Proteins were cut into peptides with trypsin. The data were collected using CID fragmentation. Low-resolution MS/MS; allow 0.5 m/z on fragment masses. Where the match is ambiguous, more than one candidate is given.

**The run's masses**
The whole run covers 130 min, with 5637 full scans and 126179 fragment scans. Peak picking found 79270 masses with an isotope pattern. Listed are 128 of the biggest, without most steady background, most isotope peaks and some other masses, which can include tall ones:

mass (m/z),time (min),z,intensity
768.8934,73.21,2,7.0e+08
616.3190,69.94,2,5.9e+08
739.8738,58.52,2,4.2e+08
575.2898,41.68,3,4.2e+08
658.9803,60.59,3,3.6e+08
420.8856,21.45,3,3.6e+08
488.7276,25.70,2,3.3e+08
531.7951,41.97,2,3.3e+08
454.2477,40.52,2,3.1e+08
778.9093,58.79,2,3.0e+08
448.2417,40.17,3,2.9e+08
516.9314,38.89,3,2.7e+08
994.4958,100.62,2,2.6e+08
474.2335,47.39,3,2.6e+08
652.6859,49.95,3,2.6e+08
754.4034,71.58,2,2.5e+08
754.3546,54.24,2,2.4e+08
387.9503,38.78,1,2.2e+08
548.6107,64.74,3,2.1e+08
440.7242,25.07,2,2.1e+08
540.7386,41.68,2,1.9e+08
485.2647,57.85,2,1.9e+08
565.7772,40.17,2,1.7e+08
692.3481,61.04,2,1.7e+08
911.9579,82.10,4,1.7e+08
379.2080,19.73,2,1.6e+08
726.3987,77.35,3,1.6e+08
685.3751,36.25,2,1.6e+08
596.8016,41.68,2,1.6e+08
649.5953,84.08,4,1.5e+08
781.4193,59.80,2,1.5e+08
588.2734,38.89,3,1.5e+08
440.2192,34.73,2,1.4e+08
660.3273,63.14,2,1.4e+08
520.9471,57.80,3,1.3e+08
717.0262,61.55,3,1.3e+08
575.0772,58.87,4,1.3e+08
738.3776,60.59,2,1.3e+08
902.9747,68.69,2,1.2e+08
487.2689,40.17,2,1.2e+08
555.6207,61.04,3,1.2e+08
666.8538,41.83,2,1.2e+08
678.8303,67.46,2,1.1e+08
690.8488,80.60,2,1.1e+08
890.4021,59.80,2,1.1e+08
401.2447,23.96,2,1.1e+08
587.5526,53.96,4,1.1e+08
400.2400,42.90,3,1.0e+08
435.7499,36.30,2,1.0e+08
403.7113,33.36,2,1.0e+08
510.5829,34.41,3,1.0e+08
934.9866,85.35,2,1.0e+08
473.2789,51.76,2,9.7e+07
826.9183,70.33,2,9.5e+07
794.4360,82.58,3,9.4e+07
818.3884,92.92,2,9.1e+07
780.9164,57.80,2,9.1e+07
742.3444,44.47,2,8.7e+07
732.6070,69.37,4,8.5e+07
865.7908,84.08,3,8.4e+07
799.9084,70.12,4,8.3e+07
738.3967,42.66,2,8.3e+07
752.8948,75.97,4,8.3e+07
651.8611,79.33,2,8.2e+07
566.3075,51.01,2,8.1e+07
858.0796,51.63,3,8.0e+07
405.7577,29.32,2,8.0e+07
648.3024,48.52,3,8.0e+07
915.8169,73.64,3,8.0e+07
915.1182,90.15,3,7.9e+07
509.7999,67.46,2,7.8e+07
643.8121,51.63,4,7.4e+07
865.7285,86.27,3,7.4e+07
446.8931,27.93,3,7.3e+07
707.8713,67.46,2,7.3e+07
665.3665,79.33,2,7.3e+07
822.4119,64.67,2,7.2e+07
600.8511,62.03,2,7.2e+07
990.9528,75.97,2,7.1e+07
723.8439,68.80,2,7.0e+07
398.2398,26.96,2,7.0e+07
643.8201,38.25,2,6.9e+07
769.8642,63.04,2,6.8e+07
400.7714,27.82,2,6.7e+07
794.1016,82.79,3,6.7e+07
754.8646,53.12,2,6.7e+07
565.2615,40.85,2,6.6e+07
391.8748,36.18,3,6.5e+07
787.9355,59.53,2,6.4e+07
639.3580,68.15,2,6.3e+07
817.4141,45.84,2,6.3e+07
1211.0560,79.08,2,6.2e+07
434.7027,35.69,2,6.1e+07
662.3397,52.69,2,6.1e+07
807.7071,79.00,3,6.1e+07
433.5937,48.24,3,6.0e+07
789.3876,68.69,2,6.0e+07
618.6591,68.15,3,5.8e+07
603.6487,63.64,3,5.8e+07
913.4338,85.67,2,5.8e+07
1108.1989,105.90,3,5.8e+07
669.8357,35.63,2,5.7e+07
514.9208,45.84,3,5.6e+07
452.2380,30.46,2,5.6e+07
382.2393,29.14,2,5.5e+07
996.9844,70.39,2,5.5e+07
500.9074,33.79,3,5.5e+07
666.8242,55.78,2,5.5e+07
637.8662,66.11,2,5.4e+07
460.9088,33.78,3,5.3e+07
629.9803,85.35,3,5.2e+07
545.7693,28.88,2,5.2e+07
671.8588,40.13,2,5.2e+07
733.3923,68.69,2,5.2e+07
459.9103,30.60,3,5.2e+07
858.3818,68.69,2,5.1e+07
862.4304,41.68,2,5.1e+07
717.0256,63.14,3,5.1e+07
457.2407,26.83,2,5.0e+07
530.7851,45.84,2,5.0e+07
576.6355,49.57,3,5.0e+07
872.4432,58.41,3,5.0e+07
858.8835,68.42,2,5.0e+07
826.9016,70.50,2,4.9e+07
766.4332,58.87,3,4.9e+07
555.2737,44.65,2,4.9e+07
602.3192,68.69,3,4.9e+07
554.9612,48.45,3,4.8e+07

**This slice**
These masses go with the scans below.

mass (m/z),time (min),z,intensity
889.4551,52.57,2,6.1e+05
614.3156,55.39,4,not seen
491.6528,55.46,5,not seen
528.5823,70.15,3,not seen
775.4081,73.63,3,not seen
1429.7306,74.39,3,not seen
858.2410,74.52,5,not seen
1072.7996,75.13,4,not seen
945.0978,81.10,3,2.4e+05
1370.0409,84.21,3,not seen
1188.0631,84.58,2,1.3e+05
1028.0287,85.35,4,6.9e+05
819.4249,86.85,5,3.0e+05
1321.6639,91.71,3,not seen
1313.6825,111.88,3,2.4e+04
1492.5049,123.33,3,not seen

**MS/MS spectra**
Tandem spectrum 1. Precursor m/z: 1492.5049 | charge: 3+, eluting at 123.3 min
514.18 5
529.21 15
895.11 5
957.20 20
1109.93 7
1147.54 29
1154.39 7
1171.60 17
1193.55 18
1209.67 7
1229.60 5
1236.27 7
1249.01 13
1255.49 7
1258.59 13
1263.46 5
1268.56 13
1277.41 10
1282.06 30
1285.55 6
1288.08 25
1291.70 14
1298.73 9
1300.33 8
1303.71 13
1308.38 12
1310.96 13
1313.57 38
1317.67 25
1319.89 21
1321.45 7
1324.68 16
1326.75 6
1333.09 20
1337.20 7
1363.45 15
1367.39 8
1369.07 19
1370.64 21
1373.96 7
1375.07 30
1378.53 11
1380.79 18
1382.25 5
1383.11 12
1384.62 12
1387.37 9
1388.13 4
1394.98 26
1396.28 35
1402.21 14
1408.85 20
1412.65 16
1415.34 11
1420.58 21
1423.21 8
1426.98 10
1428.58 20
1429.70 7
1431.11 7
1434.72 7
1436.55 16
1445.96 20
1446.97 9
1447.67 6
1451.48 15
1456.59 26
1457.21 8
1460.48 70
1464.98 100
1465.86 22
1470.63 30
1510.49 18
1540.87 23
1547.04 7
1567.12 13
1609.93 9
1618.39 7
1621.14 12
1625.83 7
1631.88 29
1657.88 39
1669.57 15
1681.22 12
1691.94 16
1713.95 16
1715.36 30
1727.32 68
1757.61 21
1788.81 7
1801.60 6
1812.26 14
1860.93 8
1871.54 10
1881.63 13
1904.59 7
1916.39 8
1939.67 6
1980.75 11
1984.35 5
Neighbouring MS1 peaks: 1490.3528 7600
Likeliest peptide: unknown

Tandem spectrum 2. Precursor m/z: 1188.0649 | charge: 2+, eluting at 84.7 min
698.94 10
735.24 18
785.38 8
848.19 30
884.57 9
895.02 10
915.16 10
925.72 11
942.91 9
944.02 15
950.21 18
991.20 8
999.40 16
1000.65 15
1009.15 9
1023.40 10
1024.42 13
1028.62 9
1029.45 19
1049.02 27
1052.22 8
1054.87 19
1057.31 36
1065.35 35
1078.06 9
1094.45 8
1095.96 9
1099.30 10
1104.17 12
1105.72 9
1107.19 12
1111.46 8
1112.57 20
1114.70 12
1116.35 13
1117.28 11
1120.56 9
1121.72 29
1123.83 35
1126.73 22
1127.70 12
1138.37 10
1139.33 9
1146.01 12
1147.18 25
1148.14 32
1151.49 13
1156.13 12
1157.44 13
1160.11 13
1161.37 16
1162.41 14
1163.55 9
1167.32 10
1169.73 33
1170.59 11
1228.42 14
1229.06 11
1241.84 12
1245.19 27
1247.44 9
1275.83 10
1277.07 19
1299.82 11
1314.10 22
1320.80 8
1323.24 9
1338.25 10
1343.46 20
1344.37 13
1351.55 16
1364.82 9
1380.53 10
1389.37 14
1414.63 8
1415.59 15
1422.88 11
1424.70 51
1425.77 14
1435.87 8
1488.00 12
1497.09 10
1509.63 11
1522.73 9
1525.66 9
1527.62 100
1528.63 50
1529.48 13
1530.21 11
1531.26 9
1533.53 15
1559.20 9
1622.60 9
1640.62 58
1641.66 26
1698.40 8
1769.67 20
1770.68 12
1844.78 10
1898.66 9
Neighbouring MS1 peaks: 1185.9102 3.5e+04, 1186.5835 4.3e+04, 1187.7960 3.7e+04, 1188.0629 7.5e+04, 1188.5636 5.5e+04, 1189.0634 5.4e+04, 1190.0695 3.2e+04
Likeliest peptide: MLGQTPTKEELDAIIEEVDED
Estimated probability: 99%
Other possibilities: nothing close
Peak identities: {"735.24": "y6", "848.19": "y7", "1057.31": "b19(2+) or y19-H2O(2+)", "1147.18": "y10", "1228.42": "b11", "1343.46": "b12", "1344.37": "b12 iso1", "1389.37": "y12", "1414.63": "b13", "1509.63": "b14-H2O", "1527.62": "b14", "1528.63": "b14 iso1", "1622.60": "b15-H2O", "1640.62": "b15", "1641.66": "b15 iso1", "1769.67": "b16", "1770.68": "b16 iso1", "1844.78": "y16", "1898.66": "b17"}

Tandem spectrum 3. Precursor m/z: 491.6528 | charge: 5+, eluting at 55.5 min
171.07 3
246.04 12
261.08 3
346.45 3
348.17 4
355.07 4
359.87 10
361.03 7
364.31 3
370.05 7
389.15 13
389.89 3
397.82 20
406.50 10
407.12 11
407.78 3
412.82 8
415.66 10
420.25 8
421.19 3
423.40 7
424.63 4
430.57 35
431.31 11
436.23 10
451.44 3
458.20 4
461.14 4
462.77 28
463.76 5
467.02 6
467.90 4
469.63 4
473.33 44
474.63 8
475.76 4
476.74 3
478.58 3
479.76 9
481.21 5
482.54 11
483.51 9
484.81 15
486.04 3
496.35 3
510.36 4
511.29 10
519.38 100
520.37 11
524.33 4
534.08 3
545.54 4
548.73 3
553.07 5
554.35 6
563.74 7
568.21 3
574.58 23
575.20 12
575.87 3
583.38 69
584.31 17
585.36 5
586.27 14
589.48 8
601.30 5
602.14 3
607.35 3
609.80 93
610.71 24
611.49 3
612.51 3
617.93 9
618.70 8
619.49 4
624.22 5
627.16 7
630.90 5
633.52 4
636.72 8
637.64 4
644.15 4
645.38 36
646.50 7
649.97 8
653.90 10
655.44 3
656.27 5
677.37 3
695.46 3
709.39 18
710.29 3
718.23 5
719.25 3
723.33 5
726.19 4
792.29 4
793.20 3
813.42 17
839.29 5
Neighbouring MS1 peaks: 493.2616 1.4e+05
Likeliest peptide: VAHALC[+57.0215]SHVDQAQLLHALEDAR
Estimated probability: 98%
Other possibilities: nothing close
Peak identities: {"171.07": "b2", "246.04": "y2", "406.50": "y7(2+)", "407.12": "b11(3+) or y11-H2O(3+)", "430.57": "b12(3+)", "462.77": "y8(2+)", "473.33": "b13(3+)", "519.38": "y9(2+)", "583.38": "y10(2+)", "586.27": "y5-NH3", "609.80": "b11(2+)", "645.38": "b12(2+)", "709.39": "b13(2+)", "813.42": "b15-H2O(2+)"}

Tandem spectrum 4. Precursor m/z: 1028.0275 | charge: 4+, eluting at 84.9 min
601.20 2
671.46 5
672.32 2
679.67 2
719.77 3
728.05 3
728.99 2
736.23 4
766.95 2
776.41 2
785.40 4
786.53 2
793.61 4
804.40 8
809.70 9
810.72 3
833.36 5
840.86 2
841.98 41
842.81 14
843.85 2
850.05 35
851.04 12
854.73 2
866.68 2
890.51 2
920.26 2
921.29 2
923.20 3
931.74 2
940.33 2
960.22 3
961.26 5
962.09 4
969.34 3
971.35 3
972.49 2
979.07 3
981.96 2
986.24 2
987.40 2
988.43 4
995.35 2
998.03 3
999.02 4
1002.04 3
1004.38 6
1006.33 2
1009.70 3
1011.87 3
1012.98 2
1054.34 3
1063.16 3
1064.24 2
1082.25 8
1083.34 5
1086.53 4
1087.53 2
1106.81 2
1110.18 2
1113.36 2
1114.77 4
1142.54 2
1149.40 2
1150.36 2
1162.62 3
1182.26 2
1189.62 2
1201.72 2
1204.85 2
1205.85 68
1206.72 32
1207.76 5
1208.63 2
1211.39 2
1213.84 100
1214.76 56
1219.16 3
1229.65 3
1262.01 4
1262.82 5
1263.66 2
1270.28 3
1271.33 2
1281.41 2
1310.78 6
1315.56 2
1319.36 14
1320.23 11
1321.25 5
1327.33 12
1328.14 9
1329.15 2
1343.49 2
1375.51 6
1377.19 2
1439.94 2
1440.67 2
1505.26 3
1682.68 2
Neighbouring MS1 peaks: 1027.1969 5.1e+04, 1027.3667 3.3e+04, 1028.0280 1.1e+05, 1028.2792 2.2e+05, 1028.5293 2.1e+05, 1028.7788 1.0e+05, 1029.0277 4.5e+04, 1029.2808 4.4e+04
Likeliest peptide: HLEGMSDQAIMELNLPTGIPIVYELDQNLKPTKPM[+15.9949]R isolated at M+1
Estimated probability: 40%
Other possibilities: nothing close
Peak identities: {"809.70": "y21(3+)", "841.98": "b15(2+)", "1213.84": "y21(2+)", "1327.33": "y23(2+)"}

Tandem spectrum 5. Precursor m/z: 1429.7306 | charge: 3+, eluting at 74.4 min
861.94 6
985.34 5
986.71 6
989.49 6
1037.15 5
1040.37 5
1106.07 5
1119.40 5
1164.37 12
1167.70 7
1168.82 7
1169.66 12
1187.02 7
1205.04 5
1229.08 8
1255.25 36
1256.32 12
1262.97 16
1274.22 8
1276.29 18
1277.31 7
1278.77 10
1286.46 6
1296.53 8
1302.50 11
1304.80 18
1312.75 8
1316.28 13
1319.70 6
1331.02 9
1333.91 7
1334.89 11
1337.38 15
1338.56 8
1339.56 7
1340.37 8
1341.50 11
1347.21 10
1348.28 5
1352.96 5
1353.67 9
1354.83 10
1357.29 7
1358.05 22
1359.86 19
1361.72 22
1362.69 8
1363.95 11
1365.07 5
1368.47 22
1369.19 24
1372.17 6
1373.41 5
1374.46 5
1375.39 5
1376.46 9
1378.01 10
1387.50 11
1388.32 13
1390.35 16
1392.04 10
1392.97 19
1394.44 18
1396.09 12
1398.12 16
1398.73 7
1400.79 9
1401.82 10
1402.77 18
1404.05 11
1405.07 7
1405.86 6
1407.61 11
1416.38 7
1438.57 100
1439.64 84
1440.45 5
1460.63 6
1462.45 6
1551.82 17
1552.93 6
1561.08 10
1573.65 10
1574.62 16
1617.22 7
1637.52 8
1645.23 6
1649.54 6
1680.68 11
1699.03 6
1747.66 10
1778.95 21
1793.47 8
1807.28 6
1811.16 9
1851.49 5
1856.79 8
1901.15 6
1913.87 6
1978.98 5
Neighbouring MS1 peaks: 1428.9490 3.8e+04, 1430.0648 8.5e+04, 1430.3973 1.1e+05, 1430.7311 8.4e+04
Likeliest peptide: LQAIHLEGEKEIVIYQDDLEGDVQIPGPPTNVQASEVSR
Estimated probability: 90%
Other possibilities: nothing close
Peak identities: {"989.49": "y9", "1255.25": "b22(2+)", "1276.29": "y24(2+)", "1304.80": "b23(2+)", "1341.50": "y13", "1358.05": "y25(2+)", "1359.86": "b24-H2O(2+)", "1361.72": "b12", "1362.69": "b12 iso1", "1438.57": "y14", "1439.64": "y14 iso1", "1551.82": "y15", "1552.93": "y15 iso1", "1778.95": "y17"}

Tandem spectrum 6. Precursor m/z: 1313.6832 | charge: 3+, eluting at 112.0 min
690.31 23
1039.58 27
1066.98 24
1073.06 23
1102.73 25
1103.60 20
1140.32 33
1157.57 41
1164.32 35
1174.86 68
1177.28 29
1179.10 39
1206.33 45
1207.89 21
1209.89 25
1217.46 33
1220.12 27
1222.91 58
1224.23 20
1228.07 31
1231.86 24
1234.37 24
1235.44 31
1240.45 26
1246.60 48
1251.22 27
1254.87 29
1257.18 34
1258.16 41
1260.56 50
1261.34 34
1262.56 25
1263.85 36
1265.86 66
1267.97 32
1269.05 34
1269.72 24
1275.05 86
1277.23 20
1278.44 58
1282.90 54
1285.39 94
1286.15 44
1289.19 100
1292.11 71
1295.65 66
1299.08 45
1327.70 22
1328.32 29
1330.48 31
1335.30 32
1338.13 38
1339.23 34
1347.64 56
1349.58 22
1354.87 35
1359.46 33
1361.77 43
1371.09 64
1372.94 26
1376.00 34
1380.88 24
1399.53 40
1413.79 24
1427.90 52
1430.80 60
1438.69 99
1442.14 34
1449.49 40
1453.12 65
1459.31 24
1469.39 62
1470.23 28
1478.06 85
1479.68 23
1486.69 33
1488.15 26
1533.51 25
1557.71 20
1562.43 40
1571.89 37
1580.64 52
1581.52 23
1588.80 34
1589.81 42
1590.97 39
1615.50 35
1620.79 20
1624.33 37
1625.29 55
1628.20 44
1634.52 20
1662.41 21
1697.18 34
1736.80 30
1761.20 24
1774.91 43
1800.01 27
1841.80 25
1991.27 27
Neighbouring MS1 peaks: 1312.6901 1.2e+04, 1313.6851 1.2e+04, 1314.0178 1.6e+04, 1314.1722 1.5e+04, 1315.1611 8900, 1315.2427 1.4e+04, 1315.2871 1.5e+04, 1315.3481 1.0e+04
Likeliest peptide: FEAPEALFQ[+0.9840]PHLINVEGVGVAELLFNTIQAADIDTR
Estimated probability: 20%
Other possibilities: FEAPEALFQPHLINVEGVGVAELLFNTIQAADIDTR isolated at M+1 - 15%; FEAPEALFQPHLIN[+0.9840]VEGVGVAELLFNTIQAADIDTR - 5%
Peak identities (top candidate): {"690.31": "y6", "1217.46": "y11", "1231.86": "b23(2+)", "1361.77": "b25(2+)", "1453.12": "y27(2+)", "1469.39": "b27(2+)", "1589.81": "b29(2+)", "1625.29": "b30(2+)", "1774.91": "b33(2+)"}

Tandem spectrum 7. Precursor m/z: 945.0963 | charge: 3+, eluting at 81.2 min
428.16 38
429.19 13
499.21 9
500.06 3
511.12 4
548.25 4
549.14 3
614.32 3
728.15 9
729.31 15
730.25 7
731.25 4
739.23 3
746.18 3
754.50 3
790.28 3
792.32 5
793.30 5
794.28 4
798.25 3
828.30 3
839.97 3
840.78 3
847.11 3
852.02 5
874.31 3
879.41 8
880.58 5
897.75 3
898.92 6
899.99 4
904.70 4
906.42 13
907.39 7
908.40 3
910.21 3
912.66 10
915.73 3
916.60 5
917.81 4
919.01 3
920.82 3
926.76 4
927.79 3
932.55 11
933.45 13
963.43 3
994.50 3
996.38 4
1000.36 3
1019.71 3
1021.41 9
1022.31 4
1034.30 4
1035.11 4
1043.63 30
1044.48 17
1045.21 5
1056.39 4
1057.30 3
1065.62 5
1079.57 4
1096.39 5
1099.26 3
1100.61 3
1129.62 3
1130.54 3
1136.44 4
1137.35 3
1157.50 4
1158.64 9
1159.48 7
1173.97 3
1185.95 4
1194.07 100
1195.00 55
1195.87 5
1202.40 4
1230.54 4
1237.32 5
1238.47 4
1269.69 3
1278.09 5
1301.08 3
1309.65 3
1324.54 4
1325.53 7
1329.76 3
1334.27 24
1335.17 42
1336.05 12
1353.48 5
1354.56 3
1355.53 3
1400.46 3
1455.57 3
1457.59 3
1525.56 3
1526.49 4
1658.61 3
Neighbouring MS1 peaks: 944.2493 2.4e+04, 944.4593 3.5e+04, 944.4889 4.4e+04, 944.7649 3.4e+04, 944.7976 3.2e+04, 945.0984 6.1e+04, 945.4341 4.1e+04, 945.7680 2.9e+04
Likeliest peptide: LDWSHNFTNM[+15.9949]LGYTDPQFTELMR isolated at M+1
Estimated probability: 40%
Other possibilities: nothing close
Peak identities: {"548.25": "y4", "729.31": "y12(2+)", "906.42": "b15(2+) or y7-H2O", "916.60": "y15(2+)", "1021.41": "y8", "1022.31": "y8 iso1", "1136.44": "y9", "1137.35": "y9 iso1", "1457.59": "y12"}

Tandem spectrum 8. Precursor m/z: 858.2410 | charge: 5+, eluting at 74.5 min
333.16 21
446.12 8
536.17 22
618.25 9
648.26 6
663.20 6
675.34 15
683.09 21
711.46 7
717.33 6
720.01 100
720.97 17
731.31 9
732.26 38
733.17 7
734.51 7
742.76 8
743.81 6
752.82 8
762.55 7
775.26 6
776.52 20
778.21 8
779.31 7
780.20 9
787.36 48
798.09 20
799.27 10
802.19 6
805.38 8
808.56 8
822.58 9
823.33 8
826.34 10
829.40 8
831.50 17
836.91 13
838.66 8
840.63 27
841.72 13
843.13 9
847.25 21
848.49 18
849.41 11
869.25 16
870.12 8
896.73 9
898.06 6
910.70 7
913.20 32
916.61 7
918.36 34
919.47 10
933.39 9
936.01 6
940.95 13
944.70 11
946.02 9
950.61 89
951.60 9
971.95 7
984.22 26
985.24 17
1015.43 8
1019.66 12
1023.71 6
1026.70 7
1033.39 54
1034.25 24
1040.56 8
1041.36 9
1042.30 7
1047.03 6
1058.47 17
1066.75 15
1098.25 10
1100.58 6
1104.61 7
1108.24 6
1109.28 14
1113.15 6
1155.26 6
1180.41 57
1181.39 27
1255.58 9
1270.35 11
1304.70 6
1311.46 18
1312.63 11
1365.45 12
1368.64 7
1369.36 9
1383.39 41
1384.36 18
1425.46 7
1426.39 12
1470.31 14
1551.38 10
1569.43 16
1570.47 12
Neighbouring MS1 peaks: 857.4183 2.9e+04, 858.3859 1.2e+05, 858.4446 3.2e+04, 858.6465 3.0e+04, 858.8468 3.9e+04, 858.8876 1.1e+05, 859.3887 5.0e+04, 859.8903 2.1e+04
Likeliest peptide: LQAIHLEGEKEIVIYQDDLEGDVQIPGPPTNVQASEVSR
Estimated probability: 90%
Other possibilities: nothing close
Peak identities: {"648.26": "y6", "720.01": "y14(2+)", "776.52": "y7 or y15(2+)", "787.36": "b14(2+) or b7-H2O", "805.38": "b7", "840.63": "y16(2+)", "869.25": "b15(2+)", "913.20": "b24(3+)", "950.61": "b25(3+)", "1040.56": "y20(2+)", "1066.75": "b29(3+)", "1104.61": "b19(2+)", "1255.58": "b22(2+)", "1304.70": "b23(2+)", "1368.64": "b24(2+)", "1425.46": "b25(2+)"}

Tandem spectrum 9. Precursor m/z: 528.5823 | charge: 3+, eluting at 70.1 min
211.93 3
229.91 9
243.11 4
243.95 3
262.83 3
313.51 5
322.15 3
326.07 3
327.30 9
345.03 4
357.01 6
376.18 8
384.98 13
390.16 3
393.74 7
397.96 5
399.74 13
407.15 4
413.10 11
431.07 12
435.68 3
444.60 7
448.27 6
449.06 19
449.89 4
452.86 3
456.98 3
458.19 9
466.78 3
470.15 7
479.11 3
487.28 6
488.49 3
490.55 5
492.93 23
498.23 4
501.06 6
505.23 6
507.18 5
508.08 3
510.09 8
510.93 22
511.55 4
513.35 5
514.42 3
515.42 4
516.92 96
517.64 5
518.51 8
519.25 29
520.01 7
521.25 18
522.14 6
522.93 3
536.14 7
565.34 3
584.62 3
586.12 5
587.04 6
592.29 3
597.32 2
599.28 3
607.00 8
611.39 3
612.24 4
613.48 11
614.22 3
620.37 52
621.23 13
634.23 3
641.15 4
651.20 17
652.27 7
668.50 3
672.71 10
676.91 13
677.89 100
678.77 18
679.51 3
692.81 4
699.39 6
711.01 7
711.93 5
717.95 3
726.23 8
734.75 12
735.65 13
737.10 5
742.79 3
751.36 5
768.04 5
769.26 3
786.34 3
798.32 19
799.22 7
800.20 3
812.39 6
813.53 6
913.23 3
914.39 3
Likeliest peptide: N[+0.9840]NDGRIDFDEFLK
Estimated probability: 55%
Other possibilities: NN[+0.9840]DGRIDFDEFLK - 45%
Peak identities (top candidate): {"229.91": "b2", "327.30": "b6-H2O(2+)", "345.03": "b3", "399.74": "y6(2+)", "407.15": "y3", "458.19": "b8-H2O(2+)", "519.25": "y4-NH3", "536.14": "y4", "620.37": "y10(2+)", "651.20": "y5", "652.27": "y5 iso1", "677.89": "y11(2+)", "734.75": "y12(2+)", "786.34": "b7", "798.32": "y6", "799.22": "y6 iso1", "913.23": "y7"}

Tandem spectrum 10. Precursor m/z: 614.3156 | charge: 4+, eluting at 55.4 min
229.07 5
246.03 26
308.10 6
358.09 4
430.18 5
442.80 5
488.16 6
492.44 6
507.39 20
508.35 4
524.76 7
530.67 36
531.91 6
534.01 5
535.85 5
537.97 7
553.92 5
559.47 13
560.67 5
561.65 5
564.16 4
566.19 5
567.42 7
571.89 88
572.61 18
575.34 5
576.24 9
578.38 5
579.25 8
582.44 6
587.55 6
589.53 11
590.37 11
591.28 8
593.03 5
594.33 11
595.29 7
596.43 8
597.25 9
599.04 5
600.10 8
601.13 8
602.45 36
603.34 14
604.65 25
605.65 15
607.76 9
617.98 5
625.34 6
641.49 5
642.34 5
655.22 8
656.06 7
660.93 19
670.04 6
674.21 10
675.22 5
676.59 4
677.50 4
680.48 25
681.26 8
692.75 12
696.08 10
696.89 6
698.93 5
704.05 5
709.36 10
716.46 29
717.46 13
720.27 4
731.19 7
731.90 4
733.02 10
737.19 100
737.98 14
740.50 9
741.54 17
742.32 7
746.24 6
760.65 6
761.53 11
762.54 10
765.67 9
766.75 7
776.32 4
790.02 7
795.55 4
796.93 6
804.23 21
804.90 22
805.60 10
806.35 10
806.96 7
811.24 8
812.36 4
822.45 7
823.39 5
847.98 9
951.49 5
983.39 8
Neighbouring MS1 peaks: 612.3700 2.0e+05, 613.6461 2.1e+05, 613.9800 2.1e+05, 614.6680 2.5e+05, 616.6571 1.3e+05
Likeliest peptide: VAHALC[+57.0215]SHVDQAQLLHALEDAR
Estimated probability: 99%
Other possibilities: nothing close
Peak identities: {"246.03": "y2", "308.10": "b3", "674.21": "y6", "675.22": "y6 iso1", "709.36": "b13(2+)", "737.19": "b20(3+)", "740.50": "y13(2+)", "983.39": "b18(2+)"}

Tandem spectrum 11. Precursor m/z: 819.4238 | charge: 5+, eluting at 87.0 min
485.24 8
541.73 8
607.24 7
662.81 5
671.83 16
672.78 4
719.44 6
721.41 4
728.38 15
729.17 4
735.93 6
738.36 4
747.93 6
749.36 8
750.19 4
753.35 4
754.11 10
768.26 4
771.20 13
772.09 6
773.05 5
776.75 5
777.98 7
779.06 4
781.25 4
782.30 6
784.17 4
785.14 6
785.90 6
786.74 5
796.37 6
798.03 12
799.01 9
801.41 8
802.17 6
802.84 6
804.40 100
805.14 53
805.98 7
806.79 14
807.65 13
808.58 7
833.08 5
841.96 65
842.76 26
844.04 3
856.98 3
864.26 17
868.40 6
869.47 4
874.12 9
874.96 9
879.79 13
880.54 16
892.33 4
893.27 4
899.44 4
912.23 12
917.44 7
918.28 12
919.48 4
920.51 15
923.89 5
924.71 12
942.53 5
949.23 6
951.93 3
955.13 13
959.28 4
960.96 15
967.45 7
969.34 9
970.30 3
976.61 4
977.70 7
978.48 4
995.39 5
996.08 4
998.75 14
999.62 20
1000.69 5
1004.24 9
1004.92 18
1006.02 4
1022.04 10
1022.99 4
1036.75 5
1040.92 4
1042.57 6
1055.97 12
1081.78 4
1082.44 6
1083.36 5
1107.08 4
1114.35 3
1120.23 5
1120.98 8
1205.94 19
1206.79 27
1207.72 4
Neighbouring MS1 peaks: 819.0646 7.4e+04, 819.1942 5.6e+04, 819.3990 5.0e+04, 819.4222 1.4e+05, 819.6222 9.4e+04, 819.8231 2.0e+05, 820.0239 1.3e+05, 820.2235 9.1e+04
Likeliest peptide: HLEGMSDQAIMELNLPTGIPIVYELDQN[+0.9840]LKPTKPMR
Estimated probability: 50%
Other possibilities: HLEGMSDQAIMELNLPTGIPIVYELDQ[+0.9840]NLKPTKPMR - 35%
Peak identities (top candidate): {"485.24": "b9(2+)", "671.83": "b12(2+)", "728.38": "b13(2+)", "804.40": "y21(3+)", "841.96": "b15(2+)", "969.34": "b9", "970.30": "b9 iso1", "1022.04": "y17(2+)", "1082.44": "b10"}

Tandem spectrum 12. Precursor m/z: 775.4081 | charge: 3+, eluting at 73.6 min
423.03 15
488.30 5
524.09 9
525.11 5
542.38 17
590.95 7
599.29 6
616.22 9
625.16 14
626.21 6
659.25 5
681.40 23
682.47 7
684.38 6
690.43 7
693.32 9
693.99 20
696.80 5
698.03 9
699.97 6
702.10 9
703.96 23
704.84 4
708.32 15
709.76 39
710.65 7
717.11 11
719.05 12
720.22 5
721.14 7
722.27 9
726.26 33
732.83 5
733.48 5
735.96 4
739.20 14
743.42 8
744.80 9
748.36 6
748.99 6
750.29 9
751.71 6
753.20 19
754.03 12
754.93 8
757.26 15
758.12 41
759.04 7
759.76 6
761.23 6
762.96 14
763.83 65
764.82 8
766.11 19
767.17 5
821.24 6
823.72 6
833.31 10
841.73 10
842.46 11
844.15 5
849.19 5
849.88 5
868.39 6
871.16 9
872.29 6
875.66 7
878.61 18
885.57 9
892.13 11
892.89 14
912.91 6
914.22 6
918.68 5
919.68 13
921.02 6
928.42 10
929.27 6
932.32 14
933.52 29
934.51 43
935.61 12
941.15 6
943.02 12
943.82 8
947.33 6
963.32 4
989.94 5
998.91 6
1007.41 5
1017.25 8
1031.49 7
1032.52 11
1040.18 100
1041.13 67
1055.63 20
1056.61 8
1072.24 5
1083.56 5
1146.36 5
Likeliest peptide: no confident match

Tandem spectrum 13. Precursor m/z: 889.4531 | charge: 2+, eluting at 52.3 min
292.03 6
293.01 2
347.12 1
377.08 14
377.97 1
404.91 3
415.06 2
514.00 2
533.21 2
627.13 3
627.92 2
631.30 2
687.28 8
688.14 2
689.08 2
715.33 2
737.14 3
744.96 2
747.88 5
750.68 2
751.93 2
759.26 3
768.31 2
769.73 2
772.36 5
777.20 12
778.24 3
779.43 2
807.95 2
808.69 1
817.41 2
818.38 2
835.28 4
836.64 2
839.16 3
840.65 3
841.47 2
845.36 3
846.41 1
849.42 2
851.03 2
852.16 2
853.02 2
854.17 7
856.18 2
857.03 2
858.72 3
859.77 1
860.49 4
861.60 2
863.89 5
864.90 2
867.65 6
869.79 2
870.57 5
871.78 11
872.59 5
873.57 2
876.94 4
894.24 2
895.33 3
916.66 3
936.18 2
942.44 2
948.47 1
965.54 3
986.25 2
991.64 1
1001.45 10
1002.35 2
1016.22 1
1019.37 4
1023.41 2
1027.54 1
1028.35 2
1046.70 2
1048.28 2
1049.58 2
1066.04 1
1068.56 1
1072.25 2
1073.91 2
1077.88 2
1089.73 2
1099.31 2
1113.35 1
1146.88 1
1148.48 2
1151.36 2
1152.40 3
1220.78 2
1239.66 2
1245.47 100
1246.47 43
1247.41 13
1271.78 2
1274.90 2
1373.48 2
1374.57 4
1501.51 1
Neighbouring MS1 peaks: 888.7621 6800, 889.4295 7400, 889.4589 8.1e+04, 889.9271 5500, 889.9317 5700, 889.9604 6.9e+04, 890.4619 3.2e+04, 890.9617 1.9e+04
Likeliest peptide: YAGLKPEELPTCESLK
Estimated probability: 99%
Other possibilities: nothing close
Peak identities: {"292.03": "b3", "377.08": "a4", "533.21": "b5", "687.28": "y12(2+)", "772.36": "y14(2+)", "777.20": "y7", "778.24": "y7 iso1", "1001.45": "b9", "1019.37": "y9", "1148.48": "y10", "1245.47": "y11", "1246.47": "y11 iso1"}

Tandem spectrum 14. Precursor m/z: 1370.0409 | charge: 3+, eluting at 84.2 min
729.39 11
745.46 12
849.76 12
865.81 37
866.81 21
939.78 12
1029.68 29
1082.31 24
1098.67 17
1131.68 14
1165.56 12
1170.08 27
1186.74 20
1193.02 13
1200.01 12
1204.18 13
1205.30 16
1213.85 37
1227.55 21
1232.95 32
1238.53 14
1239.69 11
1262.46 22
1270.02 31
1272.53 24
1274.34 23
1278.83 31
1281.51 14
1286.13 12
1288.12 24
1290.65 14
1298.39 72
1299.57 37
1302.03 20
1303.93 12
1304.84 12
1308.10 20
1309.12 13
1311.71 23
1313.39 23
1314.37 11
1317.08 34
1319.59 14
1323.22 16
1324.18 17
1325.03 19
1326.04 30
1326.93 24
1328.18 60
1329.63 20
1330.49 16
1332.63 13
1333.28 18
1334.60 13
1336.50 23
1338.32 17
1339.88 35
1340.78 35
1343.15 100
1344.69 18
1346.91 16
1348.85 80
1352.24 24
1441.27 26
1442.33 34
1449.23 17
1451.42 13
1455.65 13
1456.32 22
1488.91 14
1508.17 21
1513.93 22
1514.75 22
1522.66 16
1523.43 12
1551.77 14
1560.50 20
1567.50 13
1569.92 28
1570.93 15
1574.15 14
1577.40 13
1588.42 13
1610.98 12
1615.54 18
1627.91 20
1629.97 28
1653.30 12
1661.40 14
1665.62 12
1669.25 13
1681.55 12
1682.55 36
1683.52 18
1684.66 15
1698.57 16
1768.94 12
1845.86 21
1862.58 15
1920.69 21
Likeliest peptide: HLEGMSDQAIM[+15.9949]ELNLPTGIPIVYELDQNLKPTKPMR
Estimated probability: 50%
Other possibilities: HLEGMSDQAIMELNLPTGIPIVYELDQNLKPTKPM[+15.9949]R - 20%; HLEGM[+15.9949]SDQAIMELNLPTGIPIVYELDQNLKPTKPMR - 20%
Peak identities (top candidate): {"1262.46": "y22(2+)", "1319.59": "y23(2+)", "1328.18": "y11", "1513.93": "y26(2+)", "1569.92": "y13 or b28(2+)"}

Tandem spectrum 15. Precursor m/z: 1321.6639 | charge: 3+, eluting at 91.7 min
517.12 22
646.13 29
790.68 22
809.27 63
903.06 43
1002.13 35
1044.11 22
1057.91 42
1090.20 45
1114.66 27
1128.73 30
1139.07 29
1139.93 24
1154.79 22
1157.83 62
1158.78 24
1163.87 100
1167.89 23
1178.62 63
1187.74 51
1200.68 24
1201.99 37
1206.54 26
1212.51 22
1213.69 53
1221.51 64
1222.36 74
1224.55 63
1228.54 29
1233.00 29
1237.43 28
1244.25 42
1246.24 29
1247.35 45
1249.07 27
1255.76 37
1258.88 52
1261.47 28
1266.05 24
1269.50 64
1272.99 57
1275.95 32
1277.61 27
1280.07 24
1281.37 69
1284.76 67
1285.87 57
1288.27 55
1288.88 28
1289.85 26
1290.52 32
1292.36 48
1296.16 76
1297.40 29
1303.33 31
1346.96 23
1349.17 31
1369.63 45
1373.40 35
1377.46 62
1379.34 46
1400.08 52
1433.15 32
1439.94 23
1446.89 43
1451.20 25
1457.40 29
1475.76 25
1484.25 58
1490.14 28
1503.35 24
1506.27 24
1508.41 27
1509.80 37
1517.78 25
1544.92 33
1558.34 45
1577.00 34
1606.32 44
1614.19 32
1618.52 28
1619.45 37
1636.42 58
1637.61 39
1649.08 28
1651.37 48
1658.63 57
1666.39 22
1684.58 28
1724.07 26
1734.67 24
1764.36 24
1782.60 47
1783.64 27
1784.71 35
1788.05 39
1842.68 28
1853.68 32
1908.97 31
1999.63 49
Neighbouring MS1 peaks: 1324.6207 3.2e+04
Likeliest peptide: unidentified

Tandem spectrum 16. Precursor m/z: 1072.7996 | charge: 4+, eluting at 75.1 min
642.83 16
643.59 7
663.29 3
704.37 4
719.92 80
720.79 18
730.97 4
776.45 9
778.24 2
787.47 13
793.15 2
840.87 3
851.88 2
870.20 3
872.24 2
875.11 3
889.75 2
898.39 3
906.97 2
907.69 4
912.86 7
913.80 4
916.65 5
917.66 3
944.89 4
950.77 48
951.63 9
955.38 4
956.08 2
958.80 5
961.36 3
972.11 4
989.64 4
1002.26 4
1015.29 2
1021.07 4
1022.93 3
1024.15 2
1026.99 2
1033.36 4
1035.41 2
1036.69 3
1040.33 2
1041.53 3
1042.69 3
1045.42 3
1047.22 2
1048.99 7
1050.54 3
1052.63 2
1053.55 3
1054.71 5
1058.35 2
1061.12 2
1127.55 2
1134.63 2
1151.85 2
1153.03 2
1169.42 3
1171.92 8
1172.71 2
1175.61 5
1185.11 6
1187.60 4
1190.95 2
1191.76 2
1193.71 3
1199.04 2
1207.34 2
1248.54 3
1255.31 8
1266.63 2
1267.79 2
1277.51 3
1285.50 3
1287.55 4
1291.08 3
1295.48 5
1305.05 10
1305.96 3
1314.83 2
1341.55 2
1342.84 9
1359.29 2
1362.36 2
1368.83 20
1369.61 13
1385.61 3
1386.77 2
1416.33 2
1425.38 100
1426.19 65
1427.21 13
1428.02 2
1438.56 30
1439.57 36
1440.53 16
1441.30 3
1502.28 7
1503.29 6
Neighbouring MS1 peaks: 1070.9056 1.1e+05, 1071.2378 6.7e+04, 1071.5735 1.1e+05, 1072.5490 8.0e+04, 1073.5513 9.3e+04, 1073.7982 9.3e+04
Likeliest peptide: LQAIHLEGEKEIVIYQDDLEGDVQIPGPPTNVQASEVSR isolated at M+1
Estimated probability: 90%
Other possibilities: nothing close
Peak identities: {"642.83": "y12(2+)", "719.92": "y14(2+)", "776.45": "y7", "787.47": "b7-H2O or b14(2+)", "950.77": "b25(3+)", "989.64": "y9", "1187.60": "y11", "1255.31": "b22(2+)", "1305.05": "b23(2+)", "1342.84": "b37(3+)", "1368.83": "b24(2+)", "1425.38": "b25(2+)", "1438.56": "y14"}

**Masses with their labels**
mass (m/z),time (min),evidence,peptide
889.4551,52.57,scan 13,YAGLKPEELPTCESLK
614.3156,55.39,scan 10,VAHALC[+57.0215]SHVDQAQLLHALEDAR
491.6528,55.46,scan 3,VAHALC[+57.0215]SHVDQAQLLHALEDAR
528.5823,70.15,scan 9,N[+0.9840]NDGRIDFDEFLK (site uncertain)
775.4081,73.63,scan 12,unassigned
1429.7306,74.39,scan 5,LQAIHLEGEKEIVIYQDDLEGDVQIPGPPTNVQASEVSR
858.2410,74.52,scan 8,LQAIHLEGEKEIVIYQDDLEGDVQIPGPPTNVQASEVSR
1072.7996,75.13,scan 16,LQAIHLEGEKEIVIYQDDLEGDVQIPGPPTNVQASEVSR isolated at M+1
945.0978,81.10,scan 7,LDWSHNFTNM[+15.9949]LGYTDPQFTELMR isolated at M+1 (only a guess)
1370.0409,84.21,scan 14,HLEGMSDQAIM[+15.9949]ELNLPTGIPIVYELDQNLKPTKPMR (site uncertain)
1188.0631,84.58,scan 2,MLGQTPTKEELDAIIEEVDED
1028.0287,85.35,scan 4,HLEGMSDQAIMELNLPTGIPIVYELDQNLKPTKPM[+15.9949]R isolated at M+1 (only a guess)
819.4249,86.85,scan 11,HLEGMSDQAIMELNLPTGIPIVYELDQN[+0.9840]LKPTKPMR (site uncertain)
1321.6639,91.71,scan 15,unassigned
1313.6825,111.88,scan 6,FEAPEALFQ[+0.9840]PHLINVEGVGVAELLFNTIQAADIDTR (only a guess)
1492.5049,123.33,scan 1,unassigned